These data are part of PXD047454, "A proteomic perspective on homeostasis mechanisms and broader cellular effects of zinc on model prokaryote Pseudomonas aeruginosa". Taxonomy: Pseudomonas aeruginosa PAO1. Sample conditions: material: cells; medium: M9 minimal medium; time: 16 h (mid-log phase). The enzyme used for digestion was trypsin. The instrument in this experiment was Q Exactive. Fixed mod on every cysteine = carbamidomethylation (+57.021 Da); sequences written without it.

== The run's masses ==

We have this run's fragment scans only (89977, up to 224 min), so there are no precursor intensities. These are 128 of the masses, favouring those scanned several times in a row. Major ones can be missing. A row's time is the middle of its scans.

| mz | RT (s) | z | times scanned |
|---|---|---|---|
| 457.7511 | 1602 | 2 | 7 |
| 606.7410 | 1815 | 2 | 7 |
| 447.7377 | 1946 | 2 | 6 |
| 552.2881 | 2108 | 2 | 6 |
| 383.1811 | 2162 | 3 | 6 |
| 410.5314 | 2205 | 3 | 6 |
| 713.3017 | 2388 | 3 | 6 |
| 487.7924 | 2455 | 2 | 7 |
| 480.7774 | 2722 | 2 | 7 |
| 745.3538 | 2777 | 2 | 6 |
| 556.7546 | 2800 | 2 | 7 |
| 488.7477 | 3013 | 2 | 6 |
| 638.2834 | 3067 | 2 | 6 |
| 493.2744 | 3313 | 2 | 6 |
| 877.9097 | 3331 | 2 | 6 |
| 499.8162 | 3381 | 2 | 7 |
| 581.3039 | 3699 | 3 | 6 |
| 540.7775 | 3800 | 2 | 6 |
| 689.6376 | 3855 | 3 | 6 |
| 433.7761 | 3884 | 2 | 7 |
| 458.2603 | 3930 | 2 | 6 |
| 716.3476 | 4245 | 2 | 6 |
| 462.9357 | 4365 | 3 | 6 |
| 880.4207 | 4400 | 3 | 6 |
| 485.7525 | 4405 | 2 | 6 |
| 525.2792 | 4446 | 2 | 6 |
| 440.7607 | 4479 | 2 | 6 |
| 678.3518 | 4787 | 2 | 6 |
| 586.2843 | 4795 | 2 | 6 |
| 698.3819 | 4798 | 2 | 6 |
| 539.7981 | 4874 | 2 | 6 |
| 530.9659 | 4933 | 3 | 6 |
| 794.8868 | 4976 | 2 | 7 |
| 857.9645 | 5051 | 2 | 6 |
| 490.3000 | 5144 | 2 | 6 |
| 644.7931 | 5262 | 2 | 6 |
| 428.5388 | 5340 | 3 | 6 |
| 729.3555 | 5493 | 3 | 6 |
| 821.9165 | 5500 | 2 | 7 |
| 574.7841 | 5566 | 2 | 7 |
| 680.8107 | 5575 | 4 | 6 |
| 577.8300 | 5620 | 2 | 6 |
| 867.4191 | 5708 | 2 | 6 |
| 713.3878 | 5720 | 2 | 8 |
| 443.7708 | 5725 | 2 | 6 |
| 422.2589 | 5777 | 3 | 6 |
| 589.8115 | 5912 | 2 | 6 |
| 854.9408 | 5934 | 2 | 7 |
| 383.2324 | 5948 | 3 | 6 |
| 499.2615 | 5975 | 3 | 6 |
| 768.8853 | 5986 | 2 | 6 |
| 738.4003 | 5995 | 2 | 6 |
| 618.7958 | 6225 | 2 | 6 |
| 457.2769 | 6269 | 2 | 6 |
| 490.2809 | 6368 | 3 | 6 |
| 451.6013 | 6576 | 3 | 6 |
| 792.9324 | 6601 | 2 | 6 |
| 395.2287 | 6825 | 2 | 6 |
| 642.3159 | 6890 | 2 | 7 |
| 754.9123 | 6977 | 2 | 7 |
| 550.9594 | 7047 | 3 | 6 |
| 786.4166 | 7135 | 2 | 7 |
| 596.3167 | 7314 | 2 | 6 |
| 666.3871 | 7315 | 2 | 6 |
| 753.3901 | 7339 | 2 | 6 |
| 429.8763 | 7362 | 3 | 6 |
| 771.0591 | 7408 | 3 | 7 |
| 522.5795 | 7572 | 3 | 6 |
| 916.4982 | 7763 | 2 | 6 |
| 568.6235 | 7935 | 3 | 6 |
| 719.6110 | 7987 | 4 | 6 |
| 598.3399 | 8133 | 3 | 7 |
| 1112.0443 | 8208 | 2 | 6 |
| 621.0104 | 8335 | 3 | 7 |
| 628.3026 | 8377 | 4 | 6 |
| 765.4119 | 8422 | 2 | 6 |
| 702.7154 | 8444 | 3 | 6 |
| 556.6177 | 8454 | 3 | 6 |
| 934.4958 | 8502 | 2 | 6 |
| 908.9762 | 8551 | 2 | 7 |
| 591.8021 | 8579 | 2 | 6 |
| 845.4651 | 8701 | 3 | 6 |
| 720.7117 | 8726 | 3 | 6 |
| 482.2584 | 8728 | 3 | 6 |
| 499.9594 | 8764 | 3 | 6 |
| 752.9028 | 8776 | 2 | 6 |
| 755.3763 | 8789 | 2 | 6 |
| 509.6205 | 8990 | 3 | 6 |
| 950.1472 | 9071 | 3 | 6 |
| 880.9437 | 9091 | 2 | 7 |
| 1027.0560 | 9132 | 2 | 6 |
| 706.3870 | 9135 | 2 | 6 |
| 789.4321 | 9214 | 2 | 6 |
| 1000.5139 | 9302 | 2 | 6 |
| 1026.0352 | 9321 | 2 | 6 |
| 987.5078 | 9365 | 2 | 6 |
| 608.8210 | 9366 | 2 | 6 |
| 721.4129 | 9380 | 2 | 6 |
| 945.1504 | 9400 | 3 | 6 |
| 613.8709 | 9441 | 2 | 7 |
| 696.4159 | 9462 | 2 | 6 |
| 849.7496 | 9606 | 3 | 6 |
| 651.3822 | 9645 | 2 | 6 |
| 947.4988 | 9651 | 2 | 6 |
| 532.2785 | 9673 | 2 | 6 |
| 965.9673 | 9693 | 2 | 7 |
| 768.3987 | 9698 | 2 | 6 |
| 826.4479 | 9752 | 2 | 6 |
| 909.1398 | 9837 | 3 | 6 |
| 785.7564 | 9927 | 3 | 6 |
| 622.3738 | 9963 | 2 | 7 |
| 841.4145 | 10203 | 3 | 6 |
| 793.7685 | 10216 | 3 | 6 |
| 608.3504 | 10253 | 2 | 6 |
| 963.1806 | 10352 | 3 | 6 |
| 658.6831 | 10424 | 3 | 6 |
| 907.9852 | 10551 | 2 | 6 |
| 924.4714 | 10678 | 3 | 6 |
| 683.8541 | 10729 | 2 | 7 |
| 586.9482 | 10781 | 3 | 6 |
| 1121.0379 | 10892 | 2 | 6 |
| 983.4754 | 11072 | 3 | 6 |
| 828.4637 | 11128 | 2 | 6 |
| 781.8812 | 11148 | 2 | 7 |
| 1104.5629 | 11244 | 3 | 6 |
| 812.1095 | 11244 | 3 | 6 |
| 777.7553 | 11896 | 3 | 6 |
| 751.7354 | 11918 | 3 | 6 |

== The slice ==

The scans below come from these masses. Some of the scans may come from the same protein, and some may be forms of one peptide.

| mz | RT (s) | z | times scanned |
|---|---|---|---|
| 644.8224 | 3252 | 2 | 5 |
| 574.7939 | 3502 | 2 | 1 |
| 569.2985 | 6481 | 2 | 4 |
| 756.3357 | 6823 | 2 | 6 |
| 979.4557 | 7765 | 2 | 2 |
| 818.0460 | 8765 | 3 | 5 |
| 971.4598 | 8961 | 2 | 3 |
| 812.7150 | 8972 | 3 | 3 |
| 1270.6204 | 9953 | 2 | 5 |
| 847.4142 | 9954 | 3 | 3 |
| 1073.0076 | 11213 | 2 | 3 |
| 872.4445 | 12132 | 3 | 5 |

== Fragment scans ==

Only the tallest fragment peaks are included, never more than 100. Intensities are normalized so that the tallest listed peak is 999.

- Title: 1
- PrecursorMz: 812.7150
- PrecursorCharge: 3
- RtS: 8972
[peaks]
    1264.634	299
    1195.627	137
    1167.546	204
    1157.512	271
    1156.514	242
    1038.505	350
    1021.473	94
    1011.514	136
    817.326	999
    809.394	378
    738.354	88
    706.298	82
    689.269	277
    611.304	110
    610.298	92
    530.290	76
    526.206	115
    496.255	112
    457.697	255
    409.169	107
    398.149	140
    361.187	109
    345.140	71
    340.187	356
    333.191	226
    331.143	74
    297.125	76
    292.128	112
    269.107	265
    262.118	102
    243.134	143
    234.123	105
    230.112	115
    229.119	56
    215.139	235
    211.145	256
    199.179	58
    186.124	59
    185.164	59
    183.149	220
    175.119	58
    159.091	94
Likeliest peptide: MHEQYQPLEIETQAQNYWK
Confidence: 99%
Explained peaks:
m/z 333.191: y2
m/z 496.255: y3
m/z 610.298: y4
m/z 738.354: y5
m/z 809.394: y6
m/z 1038.505: y8
m/z 1167.546: y9
m/z 269.107: b2
m/z 398.149: b3
m/z 526.206: b4
m/z 689.269: b5
m/z 345.140: b5++
m/z 817.326: b6
m/z 409.169: b6++
m/z 457.697: b7++
m/z 1156.514: b9
m/z 1021.473: y8-NH3
m/z 183.149: int(PL-CO)
m/z 211.145: int(PL)
m/z 215.139: int(LE-CO)
m/z 230.112: int(TQ)
m/z 243.134: int(LE)
m/z 292.128: int(QY)
m/z 340.187: int(PLE)
m/z 159.091: W immonium
m/z 1157.512: b9 M+1

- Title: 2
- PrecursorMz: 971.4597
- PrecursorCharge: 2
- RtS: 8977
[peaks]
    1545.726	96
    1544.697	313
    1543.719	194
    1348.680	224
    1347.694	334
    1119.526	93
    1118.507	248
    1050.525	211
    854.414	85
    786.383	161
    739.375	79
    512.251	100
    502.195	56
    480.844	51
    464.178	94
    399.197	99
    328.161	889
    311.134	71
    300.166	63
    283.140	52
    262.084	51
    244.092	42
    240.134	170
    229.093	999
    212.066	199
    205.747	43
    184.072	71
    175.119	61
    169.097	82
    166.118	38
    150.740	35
Likeliest peptide: NNVAPAAWTYDNIAYMK
Confidence: 90%
Explained peaks:
m/z 512.251: y4
m/z 739.375: y6
m/z 854.414: y7
m/z 1118.507: y9
m/z 1543.719: y13
m/z 229.093: b2
m/z 328.161: b3
m/z 399.197: b4
m/z 212.066: b2-NH3
m/z 311.134: b3-NH3
m/z 300.166: a3
m/z 169.097: int(AP)
m/z 240.134: int(APA)

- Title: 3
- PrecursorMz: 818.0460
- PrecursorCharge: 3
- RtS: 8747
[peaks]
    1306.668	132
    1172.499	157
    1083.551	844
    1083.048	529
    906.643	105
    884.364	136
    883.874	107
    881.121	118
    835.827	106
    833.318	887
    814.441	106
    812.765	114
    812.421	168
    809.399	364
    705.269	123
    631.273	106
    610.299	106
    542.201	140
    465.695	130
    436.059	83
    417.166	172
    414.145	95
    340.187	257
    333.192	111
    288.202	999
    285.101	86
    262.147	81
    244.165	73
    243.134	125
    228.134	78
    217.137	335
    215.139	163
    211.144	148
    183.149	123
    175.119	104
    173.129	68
Against scan 1, this peptide measures about 15.99 Da heavier. Shared peaks include that scan's y2, y4 and y6. Moved by the same mass: scan 1's b2 to 285.101, b3 to 414.145, b4 to 542.201, b5 to 705.269, b6 to 833.318.
Likeliest peptide: M[+15.9949]HEQYQPLEIETQAQNYWK
Confidence: 99%
Explained peaks:
m/z 333.192: y2
m/z 610.299: y4
m/z 809.399: y6
m/z 285.101: b2
m/z 414.145: b3
m/z 542.201: b4
m/z 705.269: b5
m/z 833.318: b6
m/z 417.166: b6++
m/z 465.695: b7++
m/z 1172.499: b9
m/z 340.187: int(PLE)

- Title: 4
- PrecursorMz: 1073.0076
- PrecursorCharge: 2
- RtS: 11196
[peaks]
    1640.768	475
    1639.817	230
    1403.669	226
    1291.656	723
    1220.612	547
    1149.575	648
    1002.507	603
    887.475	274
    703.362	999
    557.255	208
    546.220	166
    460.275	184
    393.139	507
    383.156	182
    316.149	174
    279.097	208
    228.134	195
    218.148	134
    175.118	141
Likeliest peptide: YDNLGYQAAFDAIGADLEAK
Confidence: 99%
Explained peaks:
m/z 218.148: y2
m/z 460.275: y4
m/z 703.362: y7
m/z 887.475: y9
m/z 1002.507: y10
m/z 1149.575: y11
m/z 1220.612: y12
m/z 1291.656: y13
m/z 279.097: b2
m/z 393.139: b3
m/z 546.220: b5-NH3
m/z 228.134: int(NL)

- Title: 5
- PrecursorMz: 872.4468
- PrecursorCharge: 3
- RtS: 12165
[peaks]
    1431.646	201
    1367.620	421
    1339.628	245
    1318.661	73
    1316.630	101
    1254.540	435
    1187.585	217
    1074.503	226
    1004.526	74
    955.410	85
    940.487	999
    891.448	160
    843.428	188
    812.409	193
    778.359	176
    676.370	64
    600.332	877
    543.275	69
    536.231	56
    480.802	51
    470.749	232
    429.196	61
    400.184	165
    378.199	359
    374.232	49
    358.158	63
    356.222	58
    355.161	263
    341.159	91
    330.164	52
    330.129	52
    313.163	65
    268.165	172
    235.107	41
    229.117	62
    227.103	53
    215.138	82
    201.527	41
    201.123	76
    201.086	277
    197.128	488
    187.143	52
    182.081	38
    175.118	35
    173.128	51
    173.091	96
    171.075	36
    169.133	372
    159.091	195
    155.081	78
Likeliest peptide: ITAYAEELLESLDNLPGWPEQVK
Confidence: 90%
Explained peaks:
m/z 600.332: y5
m/z 843.428: y7
m/z 940.487: y8
m/z 470.749: y8++
m/z 215.138: b2
m/z 778.359: b7
m/z 891.448: b8
m/z 1004.526: b9
m/z 197.128: b2-H2O
m/z 268.165: b3-H2O
m/z 187.143: a2
m/z 155.081: int(PG)
m/z 173.091: int(TA)
m/z 173.128: int(SL-CO)
m/z 201.086: int(AE)
m/z 201.123: int(SL)
m/z 227.103: int(PE)
m/z 229.117: int(LD)
m/z 235.107: int(AY)
m/z 330.129: int(AEE)
m/z 330.164: int(LES)
m/z 341.159: int(PGW)
m/z 355.161: int(PEQ)
m/z 159.091: W immonium

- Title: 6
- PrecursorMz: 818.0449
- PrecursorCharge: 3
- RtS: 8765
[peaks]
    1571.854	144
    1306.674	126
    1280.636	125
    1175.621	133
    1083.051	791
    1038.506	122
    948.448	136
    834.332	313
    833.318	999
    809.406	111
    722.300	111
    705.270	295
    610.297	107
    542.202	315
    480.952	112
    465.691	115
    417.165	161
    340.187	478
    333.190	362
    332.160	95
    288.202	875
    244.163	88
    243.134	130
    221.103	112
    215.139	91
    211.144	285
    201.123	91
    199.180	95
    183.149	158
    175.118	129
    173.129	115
The same precursor as scan 3 and at about the same time. Shared peaks include that scan's b4, b5, b6, b6++, b7++, y2, y4 and y6.
Likeliest peptide: M[+15.9949]HEQYQPLEIETQAQNYWK
Confidence: 99%
Explained peaks:
m/z 333.190: y2
m/z 610.297: y4
m/z 809.406: y6
m/z 1038.506: y8
m/z 1280.636: y10
m/z 542.202: b4
m/z 705.270: b5
m/z 833.318: b6
m/z 417.165: b6++
m/z 465.691: b7++
m/z 221.103: b2-CH4SO
m/z 340.187: int(PLE)

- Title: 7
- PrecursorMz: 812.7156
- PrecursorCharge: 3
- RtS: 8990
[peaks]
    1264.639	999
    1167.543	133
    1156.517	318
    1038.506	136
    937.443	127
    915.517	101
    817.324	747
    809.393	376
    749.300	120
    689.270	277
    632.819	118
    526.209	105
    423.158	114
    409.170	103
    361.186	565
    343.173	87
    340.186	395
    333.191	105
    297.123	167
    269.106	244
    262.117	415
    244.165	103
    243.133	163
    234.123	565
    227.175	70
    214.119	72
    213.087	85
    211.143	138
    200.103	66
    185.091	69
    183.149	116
Same precursor as scan 1 and at about the same time. Recurring here: scan 1's b5, b6, b6++, b9, y2, y6, y8 and y9.
Likeliest peptide: MHEQYQPLEIETQAQNYWK
Confidence: 99%
Explained peaks:
m/z 333.191: y2
m/z 809.393: y6
m/z 937.443: y7
m/z 1038.506: y8
m/z 1167.543: y9
m/z 269.106: b2
m/z 526.209: b4
m/z 689.270: b5
m/z 817.324: b6
m/z 409.170: b6++
m/z 1156.517: b9
m/z 340.186: int(PLE)

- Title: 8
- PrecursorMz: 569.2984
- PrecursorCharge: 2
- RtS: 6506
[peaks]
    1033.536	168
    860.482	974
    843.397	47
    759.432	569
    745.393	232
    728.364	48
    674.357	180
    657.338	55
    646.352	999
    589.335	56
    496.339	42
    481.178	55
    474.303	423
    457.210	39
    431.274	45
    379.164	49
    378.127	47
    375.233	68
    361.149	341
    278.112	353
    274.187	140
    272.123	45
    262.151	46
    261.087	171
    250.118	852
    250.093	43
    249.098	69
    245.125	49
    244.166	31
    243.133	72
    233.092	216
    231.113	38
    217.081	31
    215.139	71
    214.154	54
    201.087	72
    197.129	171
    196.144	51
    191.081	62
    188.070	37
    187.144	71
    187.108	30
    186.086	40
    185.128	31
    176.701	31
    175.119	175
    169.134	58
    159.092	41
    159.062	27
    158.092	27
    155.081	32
Likeliest peptide: NYTIGDVISR
Confidence: 99%
Explained peaks:
m/z 175.119: y1
m/z 262.151: y2
m/z 375.233: y3
m/z 474.303: y4
m/z 589.335: y5
m/z 646.352: y6
m/z 759.432: y7
m/z 860.482: y8
m/z 278.112: b2
m/z 379.164: b3
m/z 158.092: y1-NH3
m/z 245.125: y2-NH3
m/z 261.087: b2-NH3
m/z 361.149: b3-H2O
m/z 250.118: a2
m/z 187.144: int(TI-CO)
m/z 197.129: int(TI-H2O)
m/z 215.139: int(TI)
m/z 272.123: int(GDV)

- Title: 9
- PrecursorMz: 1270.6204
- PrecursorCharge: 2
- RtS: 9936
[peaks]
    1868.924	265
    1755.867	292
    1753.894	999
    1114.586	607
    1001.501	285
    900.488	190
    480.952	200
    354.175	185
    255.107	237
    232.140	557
Likeliest peptide: NGTVNWDPVDQTVLANEQVIDGR
Confidence: 60%
Other candidates: something else, probability 40%
Explained peaks:
m/z 232.140: y2
m/z 1001.501: y9
m/z 1114.586: y10
m/z 1753.894: y16
m/z 1868.924: y17
m/z 255.107: b3-H2O
m/z 354.175: b4-H2O

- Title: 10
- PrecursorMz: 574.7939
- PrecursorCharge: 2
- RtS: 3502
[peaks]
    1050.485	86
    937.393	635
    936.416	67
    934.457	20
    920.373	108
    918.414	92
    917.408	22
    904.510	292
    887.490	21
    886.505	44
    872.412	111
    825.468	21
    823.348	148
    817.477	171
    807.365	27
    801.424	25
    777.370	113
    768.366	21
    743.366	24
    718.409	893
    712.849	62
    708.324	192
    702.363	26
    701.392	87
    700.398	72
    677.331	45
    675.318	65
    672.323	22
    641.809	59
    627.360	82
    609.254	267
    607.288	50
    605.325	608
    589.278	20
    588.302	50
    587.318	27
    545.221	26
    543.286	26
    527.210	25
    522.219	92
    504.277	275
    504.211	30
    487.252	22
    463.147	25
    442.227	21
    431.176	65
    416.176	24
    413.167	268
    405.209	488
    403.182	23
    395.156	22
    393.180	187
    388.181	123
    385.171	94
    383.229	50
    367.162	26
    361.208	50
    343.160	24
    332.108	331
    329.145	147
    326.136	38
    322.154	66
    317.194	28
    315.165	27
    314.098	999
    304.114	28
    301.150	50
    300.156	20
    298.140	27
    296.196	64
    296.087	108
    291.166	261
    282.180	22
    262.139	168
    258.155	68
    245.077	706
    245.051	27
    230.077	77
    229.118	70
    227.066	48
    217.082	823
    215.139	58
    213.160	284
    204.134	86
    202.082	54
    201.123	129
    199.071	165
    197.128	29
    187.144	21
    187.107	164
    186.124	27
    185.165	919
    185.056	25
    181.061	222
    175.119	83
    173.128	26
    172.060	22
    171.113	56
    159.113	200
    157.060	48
Likeliest peptide: DESVLTVNSGK
Confidence: 99%
Explained peaks:
m/z 204.134: y2
m/z 291.166: y3
m/z 405.209: y4
m/z 504.277: y5
m/z 605.325: y6
m/z 718.409: y7
m/z 817.477: y8
m/z 904.510: y9
m/z 245.077: b2
m/z 332.108: b3
m/z 431.176: b4
m/z 186.124: y2-H2O
m/z 187.107: y2-NH3
m/z 388.181: y4-NH3
m/z 487.252: y5-NH3
m/z 587.318: y6-H2O
m/z 588.302: y6-NH3
m/z 700.398: y7-H2O
m/z 886.505: y9-H2O
m/z 887.490: y9-NH3
m/z 227.066: b2-H2O
m/z 314.098: b3-H2O
m/z 413.167: b4-H2O
m/z 217.082: a2
m/z 304.114: a3
m/z 403.182: a4
m/z 173.128: int(TV-CO)
m/z 187.144: int(LT-CO)
m/z 197.128: int(LT-H2O)
m/z 201.123: int(TV)
m/z 202.082: int(NS)
m/z 215.139: int(LT)
m/z 301.150: int(VNS)
m/z 315.165: int(TVN)
Likely co-fragmented peptide: VINDVSEMDK (2+), giving b2 213.160, y2 262.139, y3 393.180, b4 442.227, y4 522.219, y5 609.254, y6 708.324, y7 823.348, y8 937.393

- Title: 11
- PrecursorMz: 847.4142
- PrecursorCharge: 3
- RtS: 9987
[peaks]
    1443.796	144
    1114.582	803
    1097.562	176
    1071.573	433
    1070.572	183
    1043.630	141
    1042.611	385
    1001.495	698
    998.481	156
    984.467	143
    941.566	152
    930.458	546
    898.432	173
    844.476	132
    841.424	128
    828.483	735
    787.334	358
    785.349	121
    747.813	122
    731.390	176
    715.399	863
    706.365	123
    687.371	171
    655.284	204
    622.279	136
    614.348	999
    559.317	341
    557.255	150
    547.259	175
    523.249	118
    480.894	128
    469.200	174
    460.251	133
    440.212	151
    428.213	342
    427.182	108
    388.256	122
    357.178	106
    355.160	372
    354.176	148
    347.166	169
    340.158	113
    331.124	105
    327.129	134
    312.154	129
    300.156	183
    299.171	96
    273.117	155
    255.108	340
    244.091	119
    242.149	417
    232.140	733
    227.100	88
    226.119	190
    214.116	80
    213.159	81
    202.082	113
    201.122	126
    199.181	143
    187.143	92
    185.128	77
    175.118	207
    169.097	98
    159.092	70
Likeliest peptide: NGTVNWDPVDQTVLANEQVIDGR
Confidence: 99%
Explained peaks:
m/z 175.118: y1
m/z 232.140: y2
m/z 347.166: y3
m/z 460.251: y4
m/z 559.317: y5
m/z 687.371: y6
m/z 930.458: y8
m/z 1001.495: y9
m/z 1114.582: y10
m/z 273.117: b3
m/z 787.334: b7
m/z 984.467: y9-NH3
m/z 1097.562: y10-NH3
m/z 255.108: b3-H2O
m/z 354.176: b4-H2O
m/z 355.160: b4-NH3
m/z 469.200: b5-NH3
m/z 655.284: b6-NH3
m/z 185.128: int(LA)
m/z 201.122: int(TV)
m/z 213.159: int(VL)
m/z 214.116: int(VN)
m/z 244.091: int(DQ)
m/z 299.171: int(LAN)
m/z 312.154: int(DPV)
m/z 357.178: int(EQV)
m/z 427.182: int(DPVD)
m/z 440.212: int(PVDQ)
m/z 159.092: W immonium
Likely co-fragmented peptide: ADLQIDDLNVASNETLITPEQLK (3+), giving b3 300.156, y3 388.256, b4 428.213, y5 614.348, y6 715.399, y7 828.483, y8 941.566, b9 998.481, y9 1042.611

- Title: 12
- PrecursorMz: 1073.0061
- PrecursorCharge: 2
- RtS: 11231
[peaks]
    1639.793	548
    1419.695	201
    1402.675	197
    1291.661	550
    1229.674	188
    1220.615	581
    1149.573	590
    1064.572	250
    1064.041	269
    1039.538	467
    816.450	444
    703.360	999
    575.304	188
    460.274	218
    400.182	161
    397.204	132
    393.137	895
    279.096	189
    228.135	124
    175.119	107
The same precursor as scan 4. Recurring here: that scan's b2, b3, y4, y7, y11, y12 and y13.
Likeliest peptide: YDNLGYQAAFDAIGADLEAK
Confidence: 99%
Explained peaks:
m/z 460.274: y4
m/z 575.304: y5
m/z 703.360: y7
m/z 816.450: y8
m/z 1149.573: y11
m/z 1220.615: y12
m/z 1291.661: y13
m/z 1419.695: y14
m/z 1639.793: y16
m/z 279.096: b2
m/z 393.137: b3
m/z 1402.675: y14-NH3
m/z 228.135: int(NL)
m/z 400.182: int(DNLG)

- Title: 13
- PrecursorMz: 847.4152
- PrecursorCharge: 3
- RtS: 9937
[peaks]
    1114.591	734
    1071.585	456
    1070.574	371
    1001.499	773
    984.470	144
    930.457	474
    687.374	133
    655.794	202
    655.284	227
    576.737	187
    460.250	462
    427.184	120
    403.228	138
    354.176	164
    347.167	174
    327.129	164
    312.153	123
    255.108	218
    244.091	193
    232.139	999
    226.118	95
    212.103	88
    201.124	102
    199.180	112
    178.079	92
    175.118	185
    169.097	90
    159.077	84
Same precursor as scan 11. Recurring here: that scan's y1, y2, y3, y4, y6, y8, y9 and y10.
Likeliest peptide: NGTVNWDPVDQTVLANEQVIDGR
Confidence: 90%
Explained peaks:
m/z 175.118: y1
m/z 232.139: y2
m/z 347.167: y3
m/z 460.250: y4
m/z 687.374: y6
m/z 930.457: y8
m/z 1001.499: y9
m/z 1114.591: y10
m/z 984.470: y9-NH3
m/z 255.108: b3-H2O
m/z 354.176: b4-H2O
m/z 655.284: b6-NH3
m/z 159.077: int(GT)
m/z 201.124: int(TV)
m/z 244.091: int(DQ)
m/z 312.153: int(DPV)
m/z 427.184: int(DPVD)

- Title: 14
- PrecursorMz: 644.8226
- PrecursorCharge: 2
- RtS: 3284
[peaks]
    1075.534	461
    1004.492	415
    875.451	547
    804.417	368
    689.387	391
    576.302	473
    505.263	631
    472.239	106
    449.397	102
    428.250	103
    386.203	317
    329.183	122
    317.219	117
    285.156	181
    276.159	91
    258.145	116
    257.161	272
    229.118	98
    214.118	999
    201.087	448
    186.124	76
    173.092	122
Likeliest peptide: GGVAEADIATQEK
Confidence: 99%
Explained peaks:
m/z 276.159: y2
m/z 505.263: y4
m/z 576.302: y5
m/z 689.387: y6
m/z 804.417: y7
m/z 875.451: y8
m/z 1004.492: y9
m/z 1075.534: y10
m/z 214.118: b3
m/z 285.156: b4
m/z 258.145: y2-H2O
m/z 386.203: y3-H2O
m/z 186.124: a3
m/z 257.161: a4
m/z 173.092: int(AT)
m/z 201.087: int(AE)
m/z 229.118: int(DI)

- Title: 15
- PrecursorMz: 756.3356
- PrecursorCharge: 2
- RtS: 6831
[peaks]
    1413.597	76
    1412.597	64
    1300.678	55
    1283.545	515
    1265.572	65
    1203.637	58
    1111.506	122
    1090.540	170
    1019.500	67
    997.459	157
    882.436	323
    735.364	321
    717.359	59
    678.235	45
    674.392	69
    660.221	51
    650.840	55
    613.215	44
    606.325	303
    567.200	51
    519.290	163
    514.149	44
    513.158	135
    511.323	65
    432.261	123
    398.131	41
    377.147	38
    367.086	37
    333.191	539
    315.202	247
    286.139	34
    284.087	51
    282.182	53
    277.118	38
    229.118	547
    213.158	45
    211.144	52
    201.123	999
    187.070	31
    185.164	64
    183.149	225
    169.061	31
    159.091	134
Likeliest peptide: VEGDNDFESSVWK
Confidence: 99%
Explained peaks:
m/z 333.191: y2
m/z 432.261: y3
m/z 519.290: y4
m/z 606.325: y5
m/z 735.364: y6
m/z 882.436: y7
m/z 997.459: y8
m/z 1111.506: y9
m/z 1283.545: y11
m/z 1412.597: y12
m/z 229.118: b2
m/z 286.139: b3
m/z 717.359: y6-H2O
m/z 613.215: b6-NH3
m/z 201.123: a2
m/z 169.061: int(EG-H2O)
m/z 187.070: int(EG)
m/z 277.118: int(FE)
m/z 377.147: int(NDF)
m/z 159.091: W immonium
m/z 1413.597: y12 M+1

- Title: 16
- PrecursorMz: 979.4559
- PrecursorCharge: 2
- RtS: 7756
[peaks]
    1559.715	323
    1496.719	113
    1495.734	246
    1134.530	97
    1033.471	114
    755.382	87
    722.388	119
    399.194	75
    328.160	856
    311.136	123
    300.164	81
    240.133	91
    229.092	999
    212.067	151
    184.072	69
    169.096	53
Against scan 2, this peptide measures about 15.99 Da heavier. Shared peaks include scan 2's b2, b3 and b4. Shifted by that mass: that scan's y6 to 755.382, y13 to 1559.715.
Likeliest peptide: NNVAPAAWTYDNIAYM[+15.9949]K
Confidence: 90%
Explained peaks:
m/z 755.382: y6
m/z 1033.471: y8
m/z 1134.530: y9
m/z 1559.715: y13
m/z 229.092: b2
m/z 328.160: b3
m/z 399.194: b4
m/z 212.067: b2-NH3
m/z 311.136: b3-NH3
m/z 300.164: a3
m/z 169.096: int(AP)
m/z 240.133: int(APA)

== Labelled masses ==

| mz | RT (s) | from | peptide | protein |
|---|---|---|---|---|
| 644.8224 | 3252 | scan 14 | GGVAEADIATQEK | leuS |
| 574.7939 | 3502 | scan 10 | DESVLTVNSGK | leuS |
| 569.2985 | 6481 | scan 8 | NYTIGDVISR | leuS |
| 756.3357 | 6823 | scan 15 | VEGDNDFESSVWK | leuS |
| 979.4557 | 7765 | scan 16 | NNVAPAAWTYDNIAYM[+15.9949]K | leuS |
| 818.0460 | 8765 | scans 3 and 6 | M[+15.9949]HEQYQPLEIETQAQNYWK | leuS |
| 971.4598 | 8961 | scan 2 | NNVAPAAWTYDNIAYMK | leuS |
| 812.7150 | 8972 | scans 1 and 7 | MHEQYQPLEIETQAQNYWK | leuS |
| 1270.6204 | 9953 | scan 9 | NGTVNWDPVDQTVLANEQVIDGR (uncertain) | leuS, if the peptide is right |
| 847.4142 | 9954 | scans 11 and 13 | NGTVNWDPVDQTVLANEQVIDGR | leuS |
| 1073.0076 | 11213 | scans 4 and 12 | YDNLGYQAAFDAIGADLEAK | leuS |
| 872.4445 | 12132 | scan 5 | ITAYAEELLESLDNLPGWPEQVK | leuS |

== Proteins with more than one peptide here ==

- Scans 1, 2, 3, 4, 5, 6, 7, 8, 10, 11, 12, 13, 14, 15 and 16: 9 peptides of Leucine--tRNA ligase (leuS, Q9HX33). These scans cover residues 1-19, 55-64, 93-109, 153-175, 195-217, 292-304, 367-379 and 386-416 of its 873 residues. Scan 9 may belong here too.